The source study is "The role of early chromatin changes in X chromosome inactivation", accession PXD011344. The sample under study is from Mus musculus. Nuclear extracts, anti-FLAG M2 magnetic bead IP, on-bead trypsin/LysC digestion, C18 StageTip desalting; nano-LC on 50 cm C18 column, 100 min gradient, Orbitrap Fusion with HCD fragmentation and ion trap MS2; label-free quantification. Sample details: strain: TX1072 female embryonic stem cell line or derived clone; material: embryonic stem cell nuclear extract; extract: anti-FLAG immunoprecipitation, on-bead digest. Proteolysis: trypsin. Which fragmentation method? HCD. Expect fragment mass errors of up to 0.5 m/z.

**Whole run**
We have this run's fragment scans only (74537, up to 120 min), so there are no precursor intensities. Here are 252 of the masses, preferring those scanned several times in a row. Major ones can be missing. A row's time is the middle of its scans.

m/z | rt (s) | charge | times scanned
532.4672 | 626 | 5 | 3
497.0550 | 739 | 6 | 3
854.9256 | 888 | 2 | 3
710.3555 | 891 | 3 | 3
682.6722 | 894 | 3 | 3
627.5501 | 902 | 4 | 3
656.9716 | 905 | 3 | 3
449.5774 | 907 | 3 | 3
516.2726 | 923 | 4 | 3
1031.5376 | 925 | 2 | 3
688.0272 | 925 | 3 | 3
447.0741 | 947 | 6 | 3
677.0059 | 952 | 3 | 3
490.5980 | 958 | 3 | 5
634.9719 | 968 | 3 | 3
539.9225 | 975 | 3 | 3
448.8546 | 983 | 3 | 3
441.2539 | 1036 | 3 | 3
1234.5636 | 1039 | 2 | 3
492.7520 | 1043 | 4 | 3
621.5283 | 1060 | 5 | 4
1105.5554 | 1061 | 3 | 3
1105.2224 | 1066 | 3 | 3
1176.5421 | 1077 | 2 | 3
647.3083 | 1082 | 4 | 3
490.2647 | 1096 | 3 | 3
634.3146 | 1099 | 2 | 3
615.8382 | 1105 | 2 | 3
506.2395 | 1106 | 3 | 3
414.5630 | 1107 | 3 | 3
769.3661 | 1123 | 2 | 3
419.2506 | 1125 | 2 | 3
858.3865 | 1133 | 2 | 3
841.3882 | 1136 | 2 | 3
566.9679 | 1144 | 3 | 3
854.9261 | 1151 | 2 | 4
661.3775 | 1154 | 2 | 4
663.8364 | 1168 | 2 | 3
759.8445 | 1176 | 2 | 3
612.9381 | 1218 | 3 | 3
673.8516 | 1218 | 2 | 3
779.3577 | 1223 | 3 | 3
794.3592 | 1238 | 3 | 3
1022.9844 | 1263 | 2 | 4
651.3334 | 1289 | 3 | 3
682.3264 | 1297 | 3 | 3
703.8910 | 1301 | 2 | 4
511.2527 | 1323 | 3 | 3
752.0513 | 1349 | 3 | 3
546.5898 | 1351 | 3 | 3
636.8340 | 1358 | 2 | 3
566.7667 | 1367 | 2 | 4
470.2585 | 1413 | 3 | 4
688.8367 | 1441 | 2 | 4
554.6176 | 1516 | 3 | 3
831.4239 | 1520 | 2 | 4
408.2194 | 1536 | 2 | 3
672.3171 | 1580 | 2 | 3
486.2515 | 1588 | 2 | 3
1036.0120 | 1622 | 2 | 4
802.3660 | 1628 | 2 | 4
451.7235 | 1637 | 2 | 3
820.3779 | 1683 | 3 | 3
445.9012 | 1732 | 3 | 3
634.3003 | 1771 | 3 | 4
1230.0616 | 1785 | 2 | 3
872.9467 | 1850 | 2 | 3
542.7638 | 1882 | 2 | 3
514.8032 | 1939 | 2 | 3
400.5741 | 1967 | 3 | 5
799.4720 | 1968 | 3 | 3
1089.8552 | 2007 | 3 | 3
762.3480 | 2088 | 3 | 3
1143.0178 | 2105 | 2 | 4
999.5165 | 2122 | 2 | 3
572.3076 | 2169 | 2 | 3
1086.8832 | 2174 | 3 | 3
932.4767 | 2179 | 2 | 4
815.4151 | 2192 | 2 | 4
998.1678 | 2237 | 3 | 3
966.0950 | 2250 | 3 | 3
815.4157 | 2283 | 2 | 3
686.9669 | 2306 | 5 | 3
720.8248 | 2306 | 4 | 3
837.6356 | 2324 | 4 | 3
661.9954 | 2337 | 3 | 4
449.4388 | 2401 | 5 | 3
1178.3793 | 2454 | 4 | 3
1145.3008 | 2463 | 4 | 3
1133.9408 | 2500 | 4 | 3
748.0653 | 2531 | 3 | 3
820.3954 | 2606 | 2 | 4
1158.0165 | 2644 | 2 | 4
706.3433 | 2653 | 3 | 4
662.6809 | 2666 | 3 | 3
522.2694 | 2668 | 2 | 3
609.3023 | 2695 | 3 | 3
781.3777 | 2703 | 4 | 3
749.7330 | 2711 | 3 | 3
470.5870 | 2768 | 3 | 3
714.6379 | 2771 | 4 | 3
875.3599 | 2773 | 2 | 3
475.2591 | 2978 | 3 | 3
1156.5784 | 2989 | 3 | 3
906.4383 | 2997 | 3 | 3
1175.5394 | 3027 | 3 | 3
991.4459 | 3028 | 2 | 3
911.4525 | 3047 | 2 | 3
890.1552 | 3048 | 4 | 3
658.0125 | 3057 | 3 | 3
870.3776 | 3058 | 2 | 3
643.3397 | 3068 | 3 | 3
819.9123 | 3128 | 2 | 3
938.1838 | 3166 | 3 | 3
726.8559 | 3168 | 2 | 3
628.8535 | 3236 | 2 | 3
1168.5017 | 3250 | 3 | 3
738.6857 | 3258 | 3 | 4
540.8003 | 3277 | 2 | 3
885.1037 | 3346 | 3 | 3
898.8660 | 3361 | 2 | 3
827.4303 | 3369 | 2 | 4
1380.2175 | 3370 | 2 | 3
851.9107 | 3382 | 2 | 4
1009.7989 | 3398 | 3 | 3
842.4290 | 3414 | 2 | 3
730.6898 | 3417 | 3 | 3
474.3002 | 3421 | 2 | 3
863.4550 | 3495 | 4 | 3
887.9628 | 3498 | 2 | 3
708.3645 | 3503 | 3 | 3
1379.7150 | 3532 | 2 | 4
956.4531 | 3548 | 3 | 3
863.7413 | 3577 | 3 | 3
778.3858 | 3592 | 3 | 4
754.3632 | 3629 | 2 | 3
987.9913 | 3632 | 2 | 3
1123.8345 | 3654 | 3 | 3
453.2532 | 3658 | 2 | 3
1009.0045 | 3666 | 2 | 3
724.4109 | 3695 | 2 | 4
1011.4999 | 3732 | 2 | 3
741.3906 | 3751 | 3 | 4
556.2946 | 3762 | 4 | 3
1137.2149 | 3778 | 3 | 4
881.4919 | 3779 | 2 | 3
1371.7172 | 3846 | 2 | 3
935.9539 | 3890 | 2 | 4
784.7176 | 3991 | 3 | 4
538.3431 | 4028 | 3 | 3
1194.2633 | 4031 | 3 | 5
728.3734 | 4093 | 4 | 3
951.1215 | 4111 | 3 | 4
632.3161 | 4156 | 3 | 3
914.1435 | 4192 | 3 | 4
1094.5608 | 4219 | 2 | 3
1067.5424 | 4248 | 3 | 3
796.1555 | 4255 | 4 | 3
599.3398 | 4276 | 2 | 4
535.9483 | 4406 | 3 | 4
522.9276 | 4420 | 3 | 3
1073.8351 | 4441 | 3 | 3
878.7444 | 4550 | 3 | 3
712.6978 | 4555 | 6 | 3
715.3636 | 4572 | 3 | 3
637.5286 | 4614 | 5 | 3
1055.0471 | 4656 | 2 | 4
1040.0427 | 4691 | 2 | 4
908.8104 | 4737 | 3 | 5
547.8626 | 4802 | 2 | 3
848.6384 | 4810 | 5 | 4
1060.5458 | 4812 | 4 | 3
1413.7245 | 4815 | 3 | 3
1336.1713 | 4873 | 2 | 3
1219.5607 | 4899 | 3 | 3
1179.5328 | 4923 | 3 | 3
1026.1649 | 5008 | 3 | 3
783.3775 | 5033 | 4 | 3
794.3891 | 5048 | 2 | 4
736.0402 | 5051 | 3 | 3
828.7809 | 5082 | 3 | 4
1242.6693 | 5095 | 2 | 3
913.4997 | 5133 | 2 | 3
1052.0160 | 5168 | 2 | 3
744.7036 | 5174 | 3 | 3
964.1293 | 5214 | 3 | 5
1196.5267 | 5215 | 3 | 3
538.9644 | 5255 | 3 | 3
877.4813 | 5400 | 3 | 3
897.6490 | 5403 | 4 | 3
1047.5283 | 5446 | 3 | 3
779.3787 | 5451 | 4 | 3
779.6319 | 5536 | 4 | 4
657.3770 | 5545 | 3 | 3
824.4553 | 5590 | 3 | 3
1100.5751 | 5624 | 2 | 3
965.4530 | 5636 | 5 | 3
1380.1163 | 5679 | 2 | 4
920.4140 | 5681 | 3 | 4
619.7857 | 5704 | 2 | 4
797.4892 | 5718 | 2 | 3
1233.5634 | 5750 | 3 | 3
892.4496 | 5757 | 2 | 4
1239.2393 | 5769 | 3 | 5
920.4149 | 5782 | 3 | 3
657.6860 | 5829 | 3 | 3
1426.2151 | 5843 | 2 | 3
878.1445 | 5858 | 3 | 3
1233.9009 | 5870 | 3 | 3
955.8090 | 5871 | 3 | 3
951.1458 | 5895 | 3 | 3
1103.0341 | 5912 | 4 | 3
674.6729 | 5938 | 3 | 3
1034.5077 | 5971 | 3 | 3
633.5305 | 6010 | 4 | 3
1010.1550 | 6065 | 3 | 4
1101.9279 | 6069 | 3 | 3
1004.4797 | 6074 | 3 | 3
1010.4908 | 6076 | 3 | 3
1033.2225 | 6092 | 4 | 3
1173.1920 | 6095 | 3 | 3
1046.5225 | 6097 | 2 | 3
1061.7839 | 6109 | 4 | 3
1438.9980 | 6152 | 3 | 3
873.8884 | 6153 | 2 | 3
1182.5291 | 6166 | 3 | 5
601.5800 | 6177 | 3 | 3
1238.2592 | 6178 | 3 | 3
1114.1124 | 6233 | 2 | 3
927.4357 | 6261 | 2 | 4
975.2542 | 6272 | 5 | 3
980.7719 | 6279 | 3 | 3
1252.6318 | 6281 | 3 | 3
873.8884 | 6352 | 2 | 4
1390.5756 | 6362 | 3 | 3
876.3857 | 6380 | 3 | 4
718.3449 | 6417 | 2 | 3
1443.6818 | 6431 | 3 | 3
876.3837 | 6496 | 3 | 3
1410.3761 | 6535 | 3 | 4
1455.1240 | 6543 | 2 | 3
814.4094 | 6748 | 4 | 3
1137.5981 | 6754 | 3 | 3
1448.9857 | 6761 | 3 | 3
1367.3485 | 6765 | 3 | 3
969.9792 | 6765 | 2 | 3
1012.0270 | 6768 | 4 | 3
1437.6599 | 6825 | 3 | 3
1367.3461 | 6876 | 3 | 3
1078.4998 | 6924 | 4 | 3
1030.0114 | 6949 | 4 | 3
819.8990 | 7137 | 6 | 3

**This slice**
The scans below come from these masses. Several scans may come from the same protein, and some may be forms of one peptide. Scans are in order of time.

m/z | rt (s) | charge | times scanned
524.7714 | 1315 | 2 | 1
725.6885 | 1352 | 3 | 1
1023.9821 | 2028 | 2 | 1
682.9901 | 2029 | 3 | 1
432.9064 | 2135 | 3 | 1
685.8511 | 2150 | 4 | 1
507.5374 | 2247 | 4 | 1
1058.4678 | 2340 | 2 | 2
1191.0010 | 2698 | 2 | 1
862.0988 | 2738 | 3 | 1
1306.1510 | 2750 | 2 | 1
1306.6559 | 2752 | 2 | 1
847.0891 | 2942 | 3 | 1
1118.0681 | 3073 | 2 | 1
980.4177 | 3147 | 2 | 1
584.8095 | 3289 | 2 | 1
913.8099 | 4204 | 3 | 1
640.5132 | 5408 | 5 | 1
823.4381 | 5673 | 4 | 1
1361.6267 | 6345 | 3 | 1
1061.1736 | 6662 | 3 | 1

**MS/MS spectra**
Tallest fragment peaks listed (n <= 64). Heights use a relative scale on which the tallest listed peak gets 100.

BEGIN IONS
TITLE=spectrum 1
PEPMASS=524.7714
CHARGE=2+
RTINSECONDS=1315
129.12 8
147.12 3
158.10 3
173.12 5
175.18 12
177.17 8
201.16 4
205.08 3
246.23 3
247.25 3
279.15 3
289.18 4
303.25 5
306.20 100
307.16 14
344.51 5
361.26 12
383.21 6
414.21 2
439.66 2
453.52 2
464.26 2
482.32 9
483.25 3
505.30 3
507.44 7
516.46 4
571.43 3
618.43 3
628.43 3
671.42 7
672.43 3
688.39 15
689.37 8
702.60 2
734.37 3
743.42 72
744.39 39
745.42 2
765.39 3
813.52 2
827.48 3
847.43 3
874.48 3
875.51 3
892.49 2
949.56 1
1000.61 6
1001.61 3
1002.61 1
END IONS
Fragment ions: {"158.10": "y1-NH3", "175.18": "y1", "177.17": "a2", "205.08": "b2", "289.18": "y2-NH3", "306.20": "y2", "361.26": "b3", "628.43": "b6", "671.42": "y6-NH3", "672.43": "y6-NH3 M+1", "688.39": "y6", "689.37": "y6 M+1", "743.42": "b7", "744.39": "b7 M+1", "827.48": "y7-NH3", "874.48": "b8"}
Ranking:
- GFRPGLDMR - 99%
Source protein: Liprin-beta-1 (Ppfibp1, Q8C8U0)

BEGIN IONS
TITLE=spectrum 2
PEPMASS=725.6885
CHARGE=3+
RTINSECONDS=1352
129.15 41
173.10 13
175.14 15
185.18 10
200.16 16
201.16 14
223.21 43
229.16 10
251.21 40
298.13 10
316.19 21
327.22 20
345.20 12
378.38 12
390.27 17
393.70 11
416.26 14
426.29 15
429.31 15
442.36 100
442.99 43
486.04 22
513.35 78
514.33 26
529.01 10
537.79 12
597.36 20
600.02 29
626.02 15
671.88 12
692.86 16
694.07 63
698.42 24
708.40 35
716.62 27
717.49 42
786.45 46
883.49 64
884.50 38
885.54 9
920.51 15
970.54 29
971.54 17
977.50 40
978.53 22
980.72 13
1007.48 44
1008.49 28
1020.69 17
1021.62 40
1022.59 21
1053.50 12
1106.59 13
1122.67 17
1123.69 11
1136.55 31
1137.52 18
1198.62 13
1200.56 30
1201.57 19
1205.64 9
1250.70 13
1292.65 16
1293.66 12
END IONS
Fragment ions: {"129.15": "y1-H2O", "345.20": "y6 2+", "390.27": "y3", "393.70": "y7 2+", "442.36": "y8 2+", "486.04": "y9 2+", "529.01": "b11-H2O 2+", "537.79": "b11 2+", "600.02": "y11 2+", "786.45": "y7", "883.49": "y8", "884.50": "y8 M+1", "970.54": "y9", "971.54": "y9 M+1", "977.50": "b10", "978.53": "b10 M+1", "980.72": "y19 2+", "1198.62": "y11", "1205.64": "b12", "1292.65": "b13", "1293.66": "b13 M+1"}
Ranking:
- SKGSQGTSPFPMSPPSPDSRK - 90%
Source protein: Liprin-beta-1 (Ppfibp1, Q8C8U0)

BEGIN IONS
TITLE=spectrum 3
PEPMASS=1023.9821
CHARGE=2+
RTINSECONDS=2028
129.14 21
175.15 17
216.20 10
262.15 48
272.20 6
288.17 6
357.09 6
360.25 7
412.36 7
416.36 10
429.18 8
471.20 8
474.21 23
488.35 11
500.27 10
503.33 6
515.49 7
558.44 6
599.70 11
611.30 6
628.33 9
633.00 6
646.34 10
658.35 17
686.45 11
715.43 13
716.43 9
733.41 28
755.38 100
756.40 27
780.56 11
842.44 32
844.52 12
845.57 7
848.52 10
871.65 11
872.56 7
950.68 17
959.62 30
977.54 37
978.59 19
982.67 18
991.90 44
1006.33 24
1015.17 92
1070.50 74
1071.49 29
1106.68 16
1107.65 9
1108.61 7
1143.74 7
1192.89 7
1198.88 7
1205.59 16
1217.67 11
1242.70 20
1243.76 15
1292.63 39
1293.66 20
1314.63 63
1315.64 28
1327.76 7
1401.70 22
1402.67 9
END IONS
Compared with scan 2, this peptide measures about 128.09 Da lighter. The peaks in common include that scan's b10, b12 and b13. Shifted by that mass: that scan's y3 to 262.15 (y2 here), y7 to 658.35 (y6 here), y8 to 755.38 (y7 here), y9 to 842.44 (y8 here), y11 to 1070.50 (y10 here).
Fragment ions: {"175.15": "y1", "216.20": "b2", "262.15": "y2", "360.25": "b4", "471.20": "b5-NH3", "474.21": "y4", "488.35": "b5", "628.33": "b7-H2O", "646.34": "b7", "658.35": "y6", "715.43": "b8-H2O", "733.41": "b8", "755.38": "y7", "756.40": "y7 M+1", "780.56": "y15 2+", "842.44": "y8", "844.52": "y16 2+", "977.54": "b10", "978.59": "b10 M+1", "1015.17": "p-H2O 2+", "1070.50": "y10", "1071.49": "y10 M+1", "1205.59": "b12", "1217.67": "y11", "1292.63": "b13", "1293.66": "b13 M+1", "1314.63": "y12", "1315.64": "y12 M+1", "1401.70": "y13", "1402.67": "y13 M+1"}
Ranking:
- SKGSQGTSPFPMSPPSPDSR - 99%
Source protein: Liprin-beta-1 (Ppfibp1, Q8C8U0)

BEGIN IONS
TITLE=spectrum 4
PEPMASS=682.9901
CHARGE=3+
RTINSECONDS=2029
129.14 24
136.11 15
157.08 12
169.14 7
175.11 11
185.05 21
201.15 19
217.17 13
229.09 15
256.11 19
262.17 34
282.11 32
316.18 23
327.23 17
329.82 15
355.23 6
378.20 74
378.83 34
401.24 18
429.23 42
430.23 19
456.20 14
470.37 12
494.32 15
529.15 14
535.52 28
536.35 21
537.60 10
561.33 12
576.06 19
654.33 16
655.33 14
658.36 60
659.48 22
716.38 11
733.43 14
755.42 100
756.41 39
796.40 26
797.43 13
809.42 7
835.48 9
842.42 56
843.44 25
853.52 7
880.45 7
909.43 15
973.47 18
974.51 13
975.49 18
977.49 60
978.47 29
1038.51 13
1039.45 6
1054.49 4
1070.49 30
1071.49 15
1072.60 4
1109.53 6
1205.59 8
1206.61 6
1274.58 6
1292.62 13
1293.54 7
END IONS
Same neutral mass as scan 3, at another charge and at about the same time. Shared peaks include that scan's b12, b13, y1, y2, y6, y7, y8 and y10.
Fragment ions: {"157.08": "y1-H2O", "175.11": "y1", "256.11": "b3-NH3", "262.17": "y2", "329.82": "y6 2+", "378.20": "y7 2+", "456.20": "y4-H2O", "561.33": "y5", "654.33": "y19 3+", "658.36": "y6", "659.48": "y6 M+1", "716.38": "b8-NH3", "733.43": "b8", "755.42": "y7", "756.41": "y7 M+1", "842.42": "y8", "843.44": "y8 M+1", "973.47": "y9", "974.51": "y9 M+1", "977.49": "b10", "978.47": "b10 M+1", "1070.49": "y10", "1071.49": "y10 M+1", "1205.59": "b12", "1206.61": "b12 M+1", "1274.58": "b13-H2O", "1292.62": "b13", "1293.54": "b13 M+1"}
Ranking:
- SKGSQGTSPFPMSPPSPDSR - 99%
Source protein: Liprin-beta-1 (Ppfibp1, Q8C8U0)

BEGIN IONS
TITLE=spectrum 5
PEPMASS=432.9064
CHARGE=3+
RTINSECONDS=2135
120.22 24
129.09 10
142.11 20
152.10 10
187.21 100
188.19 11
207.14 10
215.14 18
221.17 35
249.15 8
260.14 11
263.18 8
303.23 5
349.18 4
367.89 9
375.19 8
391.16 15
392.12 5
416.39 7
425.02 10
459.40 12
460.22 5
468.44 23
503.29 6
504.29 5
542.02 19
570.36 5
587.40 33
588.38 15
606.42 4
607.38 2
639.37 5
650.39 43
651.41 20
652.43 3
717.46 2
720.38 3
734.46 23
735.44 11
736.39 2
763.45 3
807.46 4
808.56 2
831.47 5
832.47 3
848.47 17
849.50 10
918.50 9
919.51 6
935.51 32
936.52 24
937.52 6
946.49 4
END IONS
Fragment ions: {"120.22": "Imm-F", "129.09": "y1-H2O", "152.10": "y2 2+", "187.21": "a2", "215.14": "b2", "303.23": "y2", "367.89": "y6 2+", "375.19": "b7-H2O 2+", "416.39": "y3", "425.02": "y7 2+", "459.40": "y8-H2O 2+", "468.44": "y8 2+", "542.02": "y9 2+", "570.36": "y5-NH3", "587.40": "y5", "588.38": "y5 M+1", "717.46": "y6-NH3", "734.46": "y6", "735.44": "y6 M+1", "831.47": "y7-NH3", "832.47": "y7-NH3 M+1", "848.47": "y7", "849.50": "y7 M+1", "918.50": "y8-NH3", "919.51": "y8-NH3 M+1", "935.51": "y8", "936.52": "y8 M+1"}
Ranking:
- LTFSNFGNLRK - 99%
Source protein: Liprin-beta-1 (Ppfibp1, Q8C8U0)

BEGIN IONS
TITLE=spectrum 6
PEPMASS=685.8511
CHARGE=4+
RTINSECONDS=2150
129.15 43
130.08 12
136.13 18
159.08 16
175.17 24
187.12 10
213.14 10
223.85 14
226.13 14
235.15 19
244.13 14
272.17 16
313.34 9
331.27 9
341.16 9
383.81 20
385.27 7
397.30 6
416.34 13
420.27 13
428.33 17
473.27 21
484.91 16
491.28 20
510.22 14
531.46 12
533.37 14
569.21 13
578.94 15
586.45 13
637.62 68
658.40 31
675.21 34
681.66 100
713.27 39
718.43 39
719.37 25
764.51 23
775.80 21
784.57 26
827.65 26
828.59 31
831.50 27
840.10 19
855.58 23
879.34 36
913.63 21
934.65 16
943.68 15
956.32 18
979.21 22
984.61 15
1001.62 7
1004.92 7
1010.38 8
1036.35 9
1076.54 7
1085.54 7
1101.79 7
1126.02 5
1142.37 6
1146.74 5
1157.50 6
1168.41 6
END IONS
Fragment ions: {"129.15": "a1", "175.17": "y1", "226.13": "b2-H2O", "244.13": "b2", "385.27": "b4-NH3", "416.34": "y8 2+", "420.27": "y4", "428.33": "b9 2+", "473.27": "b5", "484.91": "y9 2+", "491.28": "y5", "586.45": "y16 3+ or y6-H2O", "637.62": "b18 3+", "675.21": "b19 3+", "681.66": "p-H2O 4+", "713.27": "b20 3+", "718.43": "y7", "784.57": "b8", "828.59": "y15 2+", "831.50": "y8", "855.58": "b9", "879.34": "y16 2+", "934.65": "y17-H2O 2+", "943.68": "y17 2+", "979.21": "y18 2+", "984.61": "b10", "1085.54": "b11"}
Ranking:
- RSASAPTLAETEKETAEHLNLAGTSR - 99%
Source protein: a variant or close relative of Liprin-beta-1 (Ppfibp1, Q8C8U0)

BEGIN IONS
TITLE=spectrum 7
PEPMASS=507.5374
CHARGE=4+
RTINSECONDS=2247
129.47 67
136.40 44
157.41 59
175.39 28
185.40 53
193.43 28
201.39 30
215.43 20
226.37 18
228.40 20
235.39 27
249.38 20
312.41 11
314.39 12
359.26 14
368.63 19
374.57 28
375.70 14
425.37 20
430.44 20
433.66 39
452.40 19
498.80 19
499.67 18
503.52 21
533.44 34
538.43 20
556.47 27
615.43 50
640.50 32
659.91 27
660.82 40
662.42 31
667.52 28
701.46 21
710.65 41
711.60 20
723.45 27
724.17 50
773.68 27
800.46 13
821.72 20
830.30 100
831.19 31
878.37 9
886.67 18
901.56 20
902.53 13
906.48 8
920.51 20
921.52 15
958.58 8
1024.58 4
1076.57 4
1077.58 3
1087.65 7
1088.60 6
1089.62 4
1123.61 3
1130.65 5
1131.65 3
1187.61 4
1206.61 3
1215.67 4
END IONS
Fragment ions: {"136.40": "Imm-Y", "157.41": "a2", "175.39": "y1", "185.40": "b2", "228.40": "a3", "312.41": "y2", "425.37": "y3", "503.52": "p-H2O 4+", "538.43": "y4", "615.43": "y15 3+", "667.52": "y5", "723.45": "y11 2+", "830.30": "y13 2+", "886.67": "y14 2+", "958.58": "y7", "1087.65": "y8", "1088.60": "y8 M+1"}
Ranking:
- LAALNVTEKEYKEIIHR - 99%
Source protein: Small subunit processome component 20 homolog (Utp20, Q5XG71)

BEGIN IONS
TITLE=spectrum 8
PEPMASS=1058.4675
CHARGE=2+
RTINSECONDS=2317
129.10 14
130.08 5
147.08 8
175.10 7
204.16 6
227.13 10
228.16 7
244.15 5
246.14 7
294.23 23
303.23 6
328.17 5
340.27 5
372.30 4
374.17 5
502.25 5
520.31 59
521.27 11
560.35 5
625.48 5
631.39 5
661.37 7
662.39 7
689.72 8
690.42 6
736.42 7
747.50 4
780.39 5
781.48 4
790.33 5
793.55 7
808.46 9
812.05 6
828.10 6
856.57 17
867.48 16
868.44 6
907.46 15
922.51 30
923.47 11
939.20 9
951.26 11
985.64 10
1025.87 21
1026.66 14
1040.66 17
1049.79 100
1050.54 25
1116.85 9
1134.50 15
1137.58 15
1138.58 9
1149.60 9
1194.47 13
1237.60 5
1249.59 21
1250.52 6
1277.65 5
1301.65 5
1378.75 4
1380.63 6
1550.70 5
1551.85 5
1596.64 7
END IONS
Fragment ions: {"129.10": "y1-H2O or a1", "147.08": "y1", "227.13": "b2-NH3", "244.15": "b2", "294.23": "y2", "372.30": "b3", "502.25": "y4-H2O", "520.31": "y4", "521.27": "y4 M+1", "560.35": "b5", "631.39": "y5-H2O", "661.37": "b6", "736.42": "y6", "780.39": "a7", "790.33": "b7-H2O", "808.46": "b7", "867.48": "y7", "868.44": "y7 M+1", "922.51": "b8", "923.47": "b8 M+1", "985.64": "b17 2+", "1049.79": "p-H2O 2+", "1134.50": "b10", "1194.47": "y10", "1249.59": "b11", "1250.52": "b11 M+1", "1380.63": "b12", "1596.64": "b14"}
Ranking:
- RSQSTTFNPDDMSEPEFK - 99%
Source protein: Liprin-beta-1 (Ppfibp1, Q8C8U0)

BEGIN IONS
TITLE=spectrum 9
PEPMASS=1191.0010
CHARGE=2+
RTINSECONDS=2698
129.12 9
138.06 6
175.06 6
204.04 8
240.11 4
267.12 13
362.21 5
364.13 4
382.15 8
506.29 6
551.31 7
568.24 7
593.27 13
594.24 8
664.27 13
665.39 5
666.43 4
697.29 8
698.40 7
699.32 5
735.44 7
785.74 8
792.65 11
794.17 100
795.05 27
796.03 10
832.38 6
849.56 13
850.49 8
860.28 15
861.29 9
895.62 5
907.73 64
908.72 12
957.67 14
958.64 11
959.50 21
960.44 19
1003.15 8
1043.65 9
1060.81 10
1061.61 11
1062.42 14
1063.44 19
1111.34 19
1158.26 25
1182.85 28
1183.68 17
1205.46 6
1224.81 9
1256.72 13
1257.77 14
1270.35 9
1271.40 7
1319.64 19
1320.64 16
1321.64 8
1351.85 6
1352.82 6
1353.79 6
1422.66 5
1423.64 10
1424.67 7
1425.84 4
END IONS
Fragment ions: {"129.12": "y1-H2O", "267.12": "b2", "362.21": "y3", "364.13": "b3-H2O", "382.15": "b3", "506.29": "y5", "568.24": "b5", "593.27": "y6", "664.27": "y7", "665.39": "y7 M+1", "697.29": "b6", "849.56": "y9", "850.49": "y9 M+1", "860.28": "b7", "861.29": "b7 M+1", "907.73": "y17 2+", "959.50": "b8", "1062.42": "b9", "1319.64": "y13", "1320.64": "y13 M+1", "1422.66": "y14"}
Ranking:
- HEDGEEYVCPMELGQASGSSQK - 99%
Source protein: Liprin-beta-1 (Ppfibp1, Q8C8U0)

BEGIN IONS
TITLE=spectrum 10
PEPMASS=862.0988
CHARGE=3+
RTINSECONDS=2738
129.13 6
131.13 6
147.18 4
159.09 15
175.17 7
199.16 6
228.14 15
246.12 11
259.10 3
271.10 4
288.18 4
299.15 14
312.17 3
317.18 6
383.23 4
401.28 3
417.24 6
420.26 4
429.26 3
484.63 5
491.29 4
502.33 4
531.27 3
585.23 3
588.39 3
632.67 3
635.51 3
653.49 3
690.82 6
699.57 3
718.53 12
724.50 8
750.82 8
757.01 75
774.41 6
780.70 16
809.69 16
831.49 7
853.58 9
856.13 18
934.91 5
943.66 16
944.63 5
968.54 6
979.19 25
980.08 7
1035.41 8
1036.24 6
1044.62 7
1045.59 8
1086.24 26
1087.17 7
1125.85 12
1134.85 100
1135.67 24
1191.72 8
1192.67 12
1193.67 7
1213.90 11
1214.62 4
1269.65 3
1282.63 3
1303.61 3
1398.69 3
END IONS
Against scan 6, this peptide measures about 156.10 Da lighter. Shared peaks include scan 6's y1, y4, y5, y7, y8, y17 2+ and y18 2+. Moved by the same mass: scan 6's b5 to 317.18 (b4 here).
Fragment ions: {"131.13": "a2", "159.09": "b2", "175.17": "y1", "228.14": "b3-H2O", "246.12": "b3", "299.15": "b4-H2O", "317.18": "b4", "420.26": "y4", "491.29": "y5", "635.51": "y12 2+", "718.53": "y7", "757.01": "y21 3+", "780.70": "y22 3+", "831.49": "y8", "856.13": "p-H2O 3+", "943.66": "y17 2+", "968.54": "y9", "979.19": "y18 2+", "1086.24": "y20 2+", "1125.85": "y21-H2O 2+", "1134.85": "y21 2+", "1213.90": "y23 2+", "1269.65": "y12"}
Ranking:
- SASAPTLAETEKETAEHLNLAGTSR - 99%
Source protein: a variant or close relative of Liprin-beta-1 (Ppfibp1, Q8C8U0)

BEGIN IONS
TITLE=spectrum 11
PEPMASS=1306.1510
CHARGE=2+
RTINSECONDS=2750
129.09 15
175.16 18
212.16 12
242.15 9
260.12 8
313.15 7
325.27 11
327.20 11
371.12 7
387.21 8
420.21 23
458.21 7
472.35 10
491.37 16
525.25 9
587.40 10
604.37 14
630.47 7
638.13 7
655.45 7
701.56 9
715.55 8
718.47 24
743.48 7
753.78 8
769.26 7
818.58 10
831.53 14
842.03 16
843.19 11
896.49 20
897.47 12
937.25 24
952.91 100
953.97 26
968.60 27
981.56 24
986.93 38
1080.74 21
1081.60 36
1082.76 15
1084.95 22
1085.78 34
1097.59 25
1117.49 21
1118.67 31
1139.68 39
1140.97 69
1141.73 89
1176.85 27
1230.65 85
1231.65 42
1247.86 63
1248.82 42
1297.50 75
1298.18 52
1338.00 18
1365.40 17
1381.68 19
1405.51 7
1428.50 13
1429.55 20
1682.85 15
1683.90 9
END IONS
Fragment ions: {"175.16": "y1", "242.15": "b3-H2O", "260.12": "b3", "313.15": "b4-H2O", "420.21": "y4", "491.37": "y5", "525.25": "b6-NH3", "587.40": "y6-NH3", "604.37": "y6", "655.45": "b7", "718.47": "y7", "831.53": "y8", "968.60": "y9", "1097.59": "y10", "1140.97": "y21 2+", "1176.85": "y22 2+", "1297.50": "p-H2O 2+", "1381.68": "y13-NH3"}
Ranking:
- TASAPNLAETEKETAEHLNLAGTSR - 99%
Source protein: Liprin-beta-1 (Ppfibp1, Q8C8U0)

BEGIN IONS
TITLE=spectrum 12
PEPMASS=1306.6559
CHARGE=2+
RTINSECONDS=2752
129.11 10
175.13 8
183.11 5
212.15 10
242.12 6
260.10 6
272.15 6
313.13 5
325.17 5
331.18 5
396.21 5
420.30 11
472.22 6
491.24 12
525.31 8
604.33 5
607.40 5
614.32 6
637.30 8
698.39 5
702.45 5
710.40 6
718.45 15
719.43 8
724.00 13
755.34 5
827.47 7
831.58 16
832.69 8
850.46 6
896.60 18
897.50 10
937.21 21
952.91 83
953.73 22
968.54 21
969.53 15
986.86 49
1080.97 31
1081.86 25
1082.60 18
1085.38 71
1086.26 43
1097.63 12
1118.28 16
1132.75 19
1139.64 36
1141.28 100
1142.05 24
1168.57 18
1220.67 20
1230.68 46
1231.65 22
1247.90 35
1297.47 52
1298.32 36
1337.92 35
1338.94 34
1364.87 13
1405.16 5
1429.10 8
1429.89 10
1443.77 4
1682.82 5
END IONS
Fragment ions: {"175.13": "y1", "242.12": "b3-H2O", "260.10": "b3", "313.13": "b4-H2O", "331.18": "b4", "420.30": "y4", "491.24": "y5", "525.31": "b6-NH3", "604.33": "y6", "607.40": "b12 2+", "637.30": "b7-H2O", "698.39": "a8", "718.45": "y7", "719.43": "y7 M+1", "827.47": "a9", "831.58": "y8", "832.69": "y8 M+1", "968.54": "y9", "969.53": "y9 M+1", "1085.38": "b11", "1086.26": "b11 M+1", "1097.63": "y10", "1141.28": "y21 2+", "1168.57": "y11", "1297.47": "p-H2O 2+", "1443.77": "b14"}
Ranking:
- TASAPNLAETEKETAEHLNLAGTSR as its M+1 isotope - 98%
Source protein: Liprin-beta-1 (Ppfibp1, Q8C8U0)

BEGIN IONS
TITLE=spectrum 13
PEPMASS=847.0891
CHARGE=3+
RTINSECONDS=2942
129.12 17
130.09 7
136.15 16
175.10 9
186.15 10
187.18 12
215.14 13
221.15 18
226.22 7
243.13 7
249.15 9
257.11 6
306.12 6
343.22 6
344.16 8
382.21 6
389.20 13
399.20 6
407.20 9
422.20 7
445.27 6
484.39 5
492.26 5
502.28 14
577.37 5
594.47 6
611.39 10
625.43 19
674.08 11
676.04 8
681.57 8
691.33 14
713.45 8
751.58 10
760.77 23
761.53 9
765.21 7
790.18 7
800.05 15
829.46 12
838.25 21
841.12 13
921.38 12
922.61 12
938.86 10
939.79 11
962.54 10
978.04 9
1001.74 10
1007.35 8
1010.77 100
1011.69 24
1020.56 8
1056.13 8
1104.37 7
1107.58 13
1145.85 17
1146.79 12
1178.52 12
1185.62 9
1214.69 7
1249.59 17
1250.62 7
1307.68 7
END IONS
Fragment ions: {"175.10": "y1", "221.15": "a2", "249.15": "b2", "306.12": "b3", "389.20": "b4-H2O", "407.20": "b4", "492.26": "a5", "502.28": "b5-H2O", "577.37": "y5", "681.57": "b13 2+", "691.33": "y6", "751.58": "y14 2+ or b15-H2O 2+", "760.77": "b15 2+", "800.05": "y15 2+", "921.38": "y8", "1010.77": "y19 2+", "1104.37": "b21 2+", "1107.58": "y10", "1178.52": "y11", "1214.69": "b12-H2O", "1307.68": "y12"}
Ranking:
- TFGTLPPKVPGHEASVDDNPFGTR - 99%
Source protein: Liprin-beta-1 (Ppfibp1, Q8C8U0)

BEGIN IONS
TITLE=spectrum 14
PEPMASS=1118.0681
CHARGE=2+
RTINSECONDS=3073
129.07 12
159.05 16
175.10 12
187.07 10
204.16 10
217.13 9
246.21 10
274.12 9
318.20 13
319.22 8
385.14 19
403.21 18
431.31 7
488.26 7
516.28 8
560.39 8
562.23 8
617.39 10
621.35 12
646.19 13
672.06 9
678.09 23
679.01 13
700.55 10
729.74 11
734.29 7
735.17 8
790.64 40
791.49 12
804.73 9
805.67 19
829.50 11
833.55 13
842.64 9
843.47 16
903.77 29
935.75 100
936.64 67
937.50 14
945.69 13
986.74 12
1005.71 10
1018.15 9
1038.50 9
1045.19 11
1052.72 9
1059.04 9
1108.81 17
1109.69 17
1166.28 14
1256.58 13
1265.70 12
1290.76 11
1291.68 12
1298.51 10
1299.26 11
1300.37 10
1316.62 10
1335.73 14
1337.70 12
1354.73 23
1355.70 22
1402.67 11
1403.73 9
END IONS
Fragment ions: {"129.07": "y1-H2O", "217.13": "b2-H2O", "246.21": "y2", "560.39": "y5", "621.35": "b5", "734.29": "b6", "833.55": "b7", "1045.19": "b18 2+", "1265.70": "y11", "1402.67": "y12", "1403.73": "y12 M+1"}
Ranking:
- SFKEEIVHFNISEDNTVVK - 99%
Source protein: Small subunit processome component 20 homolog (Utp20, Q5XG71)

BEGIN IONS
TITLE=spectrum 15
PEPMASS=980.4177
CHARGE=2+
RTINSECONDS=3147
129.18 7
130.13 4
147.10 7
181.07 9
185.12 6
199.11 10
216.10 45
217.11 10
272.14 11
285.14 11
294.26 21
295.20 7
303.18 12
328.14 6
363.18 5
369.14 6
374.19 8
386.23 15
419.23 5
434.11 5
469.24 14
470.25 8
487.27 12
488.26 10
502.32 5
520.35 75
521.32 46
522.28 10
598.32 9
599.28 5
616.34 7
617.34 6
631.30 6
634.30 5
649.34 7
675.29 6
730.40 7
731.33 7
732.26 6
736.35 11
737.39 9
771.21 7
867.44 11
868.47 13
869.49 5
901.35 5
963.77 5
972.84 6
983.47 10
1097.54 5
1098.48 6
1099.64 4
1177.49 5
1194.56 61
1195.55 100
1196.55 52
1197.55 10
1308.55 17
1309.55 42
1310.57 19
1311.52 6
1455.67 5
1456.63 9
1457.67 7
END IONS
Relative to scan 8, the neutral mass is about 156.10 Da lighter. Shared peaks include scan 8's y1, y2, y4, y6, y7 and y10. Shifted by that mass: scan 8's b3 to 216.10 (b2 here).
Fragment ions: {"129.18": "y1-H2O", "147.10": "y1", "199.11": "b2-NH3", "216.10": "b2", "285.14": "b3-H2O", "294.26": "y2", "303.18": "b3", "386.23": "b4-H2O", "487.27": "b5-H2O", "502.32": "y4-H2O", "520.35": "y4", "631.30": "y5-H2O", "634.30": "b6-H2O", "649.34": "y5", "736.35": "y6", "867.44": "y7", "1097.54": "y9", "1177.49": "y10-NH3", "1194.56": "y10", "1308.55": "y11", "1311.52": "b12", "1455.67": "y12"}
Ranking:
- SQSTTFNPDDMSEPEFK - 99%
Source protein: Liprin-beta-1 (Ppfibp1, Q8C8U0)

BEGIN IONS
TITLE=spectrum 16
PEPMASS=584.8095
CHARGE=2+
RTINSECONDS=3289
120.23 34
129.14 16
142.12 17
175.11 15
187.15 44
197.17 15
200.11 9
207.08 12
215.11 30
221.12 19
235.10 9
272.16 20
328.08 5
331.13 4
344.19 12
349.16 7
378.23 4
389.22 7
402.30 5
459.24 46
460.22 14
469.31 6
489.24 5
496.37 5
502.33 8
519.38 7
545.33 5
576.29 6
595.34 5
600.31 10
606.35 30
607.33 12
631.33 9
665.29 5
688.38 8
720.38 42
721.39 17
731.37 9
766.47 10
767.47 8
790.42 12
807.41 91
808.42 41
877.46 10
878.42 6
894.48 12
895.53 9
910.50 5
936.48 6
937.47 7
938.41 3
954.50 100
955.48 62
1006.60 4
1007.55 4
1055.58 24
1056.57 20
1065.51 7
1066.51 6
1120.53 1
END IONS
Compared with scan 5, the neutral mass is about 128.09 Da lighter. Shared peaks include scan 5's b2. Moved by the same mass: scan 5's y2 to 175.11 (y1 here), y5 to 459.24 (y4 here), y6 to 606.35 (y5 here), y7 to 720.38 (y6 here), y8 to 807.41 (y7 here).
Fragment ions: {"120.23": "Imm-F", "175.11": "y1", "187.15": "a2", "197.17": "b2-H2O", "215.11": "b2", "344.19": "b3-H2O", "402.30": "y3", "459.24": "y4", "460.22": "y4 M+1", "519.38": "y9-H2O 2+", "545.33": "b5-H2O", "606.35": "y5", "607.33": "y5 M+1", "720.38": "y6", "721.39": "y6 M+1", "790.42": "y7-NH3", "807.41": "y7", "808.42": "y7 M+1", "936.48": "y8-H2O", "937.47": "y8-NH3", "938.41": "y8-NH3 M+1", "954.50": "y8", "955.48": "y8 M+1", "1055.58": "y9", "1056.57": "y9 M+1"}
Ranking:
- LTFSNFGNLR - 99%
Source protein: Liprin-beta-1 (Ppfibp1, Q8C8U0)

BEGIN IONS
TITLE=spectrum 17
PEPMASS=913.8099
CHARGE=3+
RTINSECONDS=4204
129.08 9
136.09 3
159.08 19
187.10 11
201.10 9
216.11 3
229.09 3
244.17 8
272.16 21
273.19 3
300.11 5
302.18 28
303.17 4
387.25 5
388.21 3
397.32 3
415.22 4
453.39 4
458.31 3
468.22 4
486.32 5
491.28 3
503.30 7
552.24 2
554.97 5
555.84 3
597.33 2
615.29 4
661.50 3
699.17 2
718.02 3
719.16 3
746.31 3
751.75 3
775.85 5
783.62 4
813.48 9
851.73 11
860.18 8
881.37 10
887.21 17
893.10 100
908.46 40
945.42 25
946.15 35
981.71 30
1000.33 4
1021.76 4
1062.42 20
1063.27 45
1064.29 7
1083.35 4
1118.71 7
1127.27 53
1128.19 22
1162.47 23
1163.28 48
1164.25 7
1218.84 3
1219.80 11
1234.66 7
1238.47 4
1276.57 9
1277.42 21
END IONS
Fragment ions: {"136.09": "Imm-Y", "159.08": "a2", "187.10": "b2", "201.10": "y3 2+", "272.16": "y2", "302.18": "b3", "387.25": "a4", "397.32": "b4-H2O", "415.22": "b4", "468.22": "b5-H2O", "554.97": "y10 2+", "597.33": "b6-H2O", "615.29": "b6", "945.42": "y18 2+", "946.15": "b9", "1062.42": "y20 2+", "1063.27": "b21 2+", "1162.47": "y22 2+", "1218.84": "y23 2+", "1276.57": "y24 2+"}
Ranking:
- SVDLAEYAPNLRGSGVHGGLMVLEPR as its M+2 isotope - 50%
- SVDLAEYAPN(deam)LRGSGVHGGLMVLEPR as its M+1 isotope - 40%
Either deamidation, or the instrument picked a heavier isotope.
Source protein: Liprin-beta-1 (Ppfibp1, Q8C8U0)

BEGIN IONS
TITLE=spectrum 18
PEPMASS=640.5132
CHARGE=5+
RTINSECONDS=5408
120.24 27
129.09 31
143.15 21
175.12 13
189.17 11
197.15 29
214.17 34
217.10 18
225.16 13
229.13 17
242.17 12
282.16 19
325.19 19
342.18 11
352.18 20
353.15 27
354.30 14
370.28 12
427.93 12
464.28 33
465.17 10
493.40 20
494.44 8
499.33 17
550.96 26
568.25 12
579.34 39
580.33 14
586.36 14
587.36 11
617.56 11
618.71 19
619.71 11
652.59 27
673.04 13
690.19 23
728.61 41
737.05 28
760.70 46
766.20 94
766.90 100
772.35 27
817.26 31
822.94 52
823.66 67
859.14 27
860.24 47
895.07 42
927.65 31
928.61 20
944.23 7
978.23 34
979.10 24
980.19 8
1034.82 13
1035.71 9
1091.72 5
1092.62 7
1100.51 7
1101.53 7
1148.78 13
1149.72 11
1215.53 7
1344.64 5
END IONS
Fragment ions: {"120.24": "Imm-F", "175.12": "y1", "214.17": "a2", "225.16": "b2-NH3", "229.13": "y2-NH3", "242.17": "b2", "282.16": "b3-NH3", "342.18": "a4", "352.18": "b4-H2O", "353.15": "b4-NH3", "370.28": "b4", "427.93": "y7 2+", "464.28": "y4", "465.17": "y4 M+1", "493.40": "y8 2+", "499.33": "b5-H2O", "550.96": "y9 2+", "579.34": "y5", "580.33": "y5 M+1", "586.36": "b6-H2O", "618.71": "y15 3+", "652.59": "y16 3+", "673.04": "y11 2+", "690.19": "y17 3+ or y6-NH3", "737.05": "y12 2+", "766.20": "y19 3+", "772.35": "b8-H2O", "822.94": "y21 3+", "859.14": "y14 2+", "895.07": "y23 3+", "927.65": "y15 2+", "944.23": "y24 3+", "978.23": "y16 2+", "1034.82": "y17 2+", "1091.72": "y18 2+", "1100.51": "y9", "1148.78": "y19 2+", "1215.53": "y10", "1344.64": "y11"}
Ranking:
- QIGAFSEGINNLTHMLKEDDMFKDFAAR - 99%
Source protein: Liprin-beta-1 (Ppfibp1, Q8C8U0)

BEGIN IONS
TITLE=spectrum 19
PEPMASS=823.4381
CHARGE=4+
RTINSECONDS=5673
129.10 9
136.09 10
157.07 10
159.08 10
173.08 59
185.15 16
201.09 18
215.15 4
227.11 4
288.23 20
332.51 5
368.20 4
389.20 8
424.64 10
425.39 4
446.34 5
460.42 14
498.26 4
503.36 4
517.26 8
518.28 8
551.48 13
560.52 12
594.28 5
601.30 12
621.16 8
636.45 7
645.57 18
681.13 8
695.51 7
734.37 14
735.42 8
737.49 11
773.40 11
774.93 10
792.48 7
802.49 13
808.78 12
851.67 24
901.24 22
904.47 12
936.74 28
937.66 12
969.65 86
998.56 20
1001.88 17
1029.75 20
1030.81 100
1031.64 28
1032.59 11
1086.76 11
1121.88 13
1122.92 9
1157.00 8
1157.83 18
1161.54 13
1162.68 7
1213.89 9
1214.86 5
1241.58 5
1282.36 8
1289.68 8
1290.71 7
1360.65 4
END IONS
Fragment ions: {"157.07": "y1-H2O", "173.08": "a2", "201.09": "b2", "288.23": "y2", "518.28": "y4", "560.52": "b12 2+", "601.30": "y16 3+", "645.57": "y11 2+", "734.37": "y6", "735.42": "y6 M+1", "737.49": "y13 2+", "851.67": "y15 2+", "901.24": "y16 2+", "904.47": "y8", "936.74": "y17 2+", "969.65": "y28 3+", "998.56": "y29 3+", "1001.88": "b30 3+", "1029.75": "y19 2+", "1030.81": "y30 3+", "1121.88": "y21 2+", "1157.00": "y22 2+", "1161.54": "y10", "1162.68": "y10 M+1", "1213.89": "y23 2+", "1282.36": "y24 2+", "1289.68": "y11", "1290.71": "y11 M+1", "1360.65": "y12"}
Ranking:
- SLPSPSSAHLAALSVAVVELAKEQGITDDDLR as its M+1 isotope - 90%
Source protein: Terminal uridylyltransferase 4 (Tut4, B2RX14)

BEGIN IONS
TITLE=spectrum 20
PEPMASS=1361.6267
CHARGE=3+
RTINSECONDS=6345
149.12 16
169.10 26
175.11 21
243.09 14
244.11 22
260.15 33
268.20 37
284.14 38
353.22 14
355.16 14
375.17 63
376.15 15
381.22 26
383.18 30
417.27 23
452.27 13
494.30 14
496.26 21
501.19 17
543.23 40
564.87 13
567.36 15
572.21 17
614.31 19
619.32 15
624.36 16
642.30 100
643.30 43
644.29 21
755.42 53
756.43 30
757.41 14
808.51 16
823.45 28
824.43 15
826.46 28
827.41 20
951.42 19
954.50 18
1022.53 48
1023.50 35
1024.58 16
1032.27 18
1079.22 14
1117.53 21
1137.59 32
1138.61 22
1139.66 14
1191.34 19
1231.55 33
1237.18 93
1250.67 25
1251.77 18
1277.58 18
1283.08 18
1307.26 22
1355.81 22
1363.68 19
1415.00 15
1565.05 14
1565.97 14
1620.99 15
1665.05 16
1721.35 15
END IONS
Fragment ions: -
Ranking: no confident match

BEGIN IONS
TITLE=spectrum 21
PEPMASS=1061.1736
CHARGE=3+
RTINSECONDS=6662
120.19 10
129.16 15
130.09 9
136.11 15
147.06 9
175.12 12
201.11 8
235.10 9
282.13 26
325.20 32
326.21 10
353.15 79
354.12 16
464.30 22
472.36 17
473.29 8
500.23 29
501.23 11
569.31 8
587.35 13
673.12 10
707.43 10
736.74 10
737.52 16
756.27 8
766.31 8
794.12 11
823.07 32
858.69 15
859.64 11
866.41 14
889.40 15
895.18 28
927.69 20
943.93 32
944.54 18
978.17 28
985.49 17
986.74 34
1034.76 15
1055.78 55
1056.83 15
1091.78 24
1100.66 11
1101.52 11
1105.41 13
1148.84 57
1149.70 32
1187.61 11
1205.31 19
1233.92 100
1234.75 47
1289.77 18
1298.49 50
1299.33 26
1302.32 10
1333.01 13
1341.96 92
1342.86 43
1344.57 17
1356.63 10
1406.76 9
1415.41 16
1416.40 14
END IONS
Relative to scan 18, the neutral mass is about 17.03 Da lighter. Shared peaks include scan 18's y15 2+, y16 2+, y17 2+, y18 2+, y19 2+, y19 3+, y21 3+ and y24 3+. Shifted by that mass: that scan's b4 to 353.15.
Fragment ions: {"120.19": "Imm-F", "175.12": "y1", "282.13": "b3", "325.20": "a4", "353.15": "b4", "354.12": "b4 M+1", "464.30": "y4", "500.23": "b5", "501.23": "b5 M+1", "569.31": "b6-H2O", "587.35": "b6", "707.43": "y6", "756.27": "b8-NH3", "766.31": "y19 3+", "823.07": "y21 3+", "927.69": "y15 2+", "943.93": "y24 3+", "978.17": "y16 2+", "985.49": "y8", "986.74": "y26 3+", "1034.76": "y17 2+", "1091.78": "y18 2+", "1148.84": "y19 2+", "1205.31": "y20 2+", "1233.92": "y21 2+", "1298.49": "y22 2+", "1302.32": "b23 2+", "1341.96": "y23 2+", "1344.57": "y11", "1415.41": "y24 2+"}
Ranking:
- (pyro)-QIGAFSEGINNLTHMLKEDDMFKDFAAR - 99%
Source protein: Liprin-beta-1 (Ppfibp1, Q8C8U0)

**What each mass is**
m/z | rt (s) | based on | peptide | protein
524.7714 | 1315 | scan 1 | GFRPGLDMR | Ppfibp1
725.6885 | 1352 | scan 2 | SKGSQGTSPFPMSPPSPDSRK | Ppfibp1
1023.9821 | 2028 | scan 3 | SKGSQGTSPFPMSPPSPDSR | Ppfibp1
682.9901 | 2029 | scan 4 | SKGSQGTSPFPMSPPSPDSR | Ppfibp1
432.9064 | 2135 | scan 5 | LTFSNFGNLRK | Ppfibp1
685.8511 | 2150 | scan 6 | RSASAPTLAETEKETAEHLNLAGTSR | a variant or close relative of Ppfibp1
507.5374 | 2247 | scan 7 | LAALNVTEKEYKEIIHR | Utp20
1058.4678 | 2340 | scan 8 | RSQSTTFNPDDMSEPEFK | Ppfibp1
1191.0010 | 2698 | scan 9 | HEDGEEYVCPMELGQASGSSQK | Ppfibp1
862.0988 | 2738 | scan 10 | SASAPTLAETEKETAEHLNLAGTSR | a variant or close relative of Ppfibp1
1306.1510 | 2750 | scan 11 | TASAPNLAETEKETAEHLNLAGTSR | Ppfibp1
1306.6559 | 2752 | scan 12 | TASAPNLAETEKETAEHLNLAGTSR as its M+1 isotope | Ppfibp1
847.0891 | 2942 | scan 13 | TFGTLPPKVPGHEASVDDNPFGTR | Ppfibp1
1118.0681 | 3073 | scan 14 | SFKEEIVHFNISEDNTVVK | Utp20
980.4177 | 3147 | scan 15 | SQSTTFNPDDMSEPEFK | Ppfibp1
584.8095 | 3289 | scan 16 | LTFSNFGNLR | Ppfibp1
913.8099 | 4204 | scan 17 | SVDLAEYAPNLRGSGVHGGLMVLEPR as its M+2 isotope (uncertain) | Ppfibp1
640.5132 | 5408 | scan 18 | QIGAFSEGINNLTHMLKEDDMFKDFAAR | Ppfibp1
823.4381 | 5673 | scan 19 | SLPSPSSAHLAALSVAVVELAKEQGITDDDLR as its M+1 isotope | Tut4
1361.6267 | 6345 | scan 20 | unassigned | -
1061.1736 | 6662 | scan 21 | (pyro)-QIGAFSEGINNLTHMLKEDDMFKDFAAR | Ppfibp1

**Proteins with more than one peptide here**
- Scans 1, 2, 3, 4, 5, 6, 8, 9, 10, 11, 12, 13, 15, 16, 17, 18 and 21: 14 peptides of Liprin-beta-1 (Ppfibp1, Q8C8U0) or of its close relatives.
- Scans 7 and 14: 2 peptides of Small subunit processome component 20 homolog (Utp20, Q5XG71). These scans cover residues 984-1002 and 1503-1519 of its 2788 residues.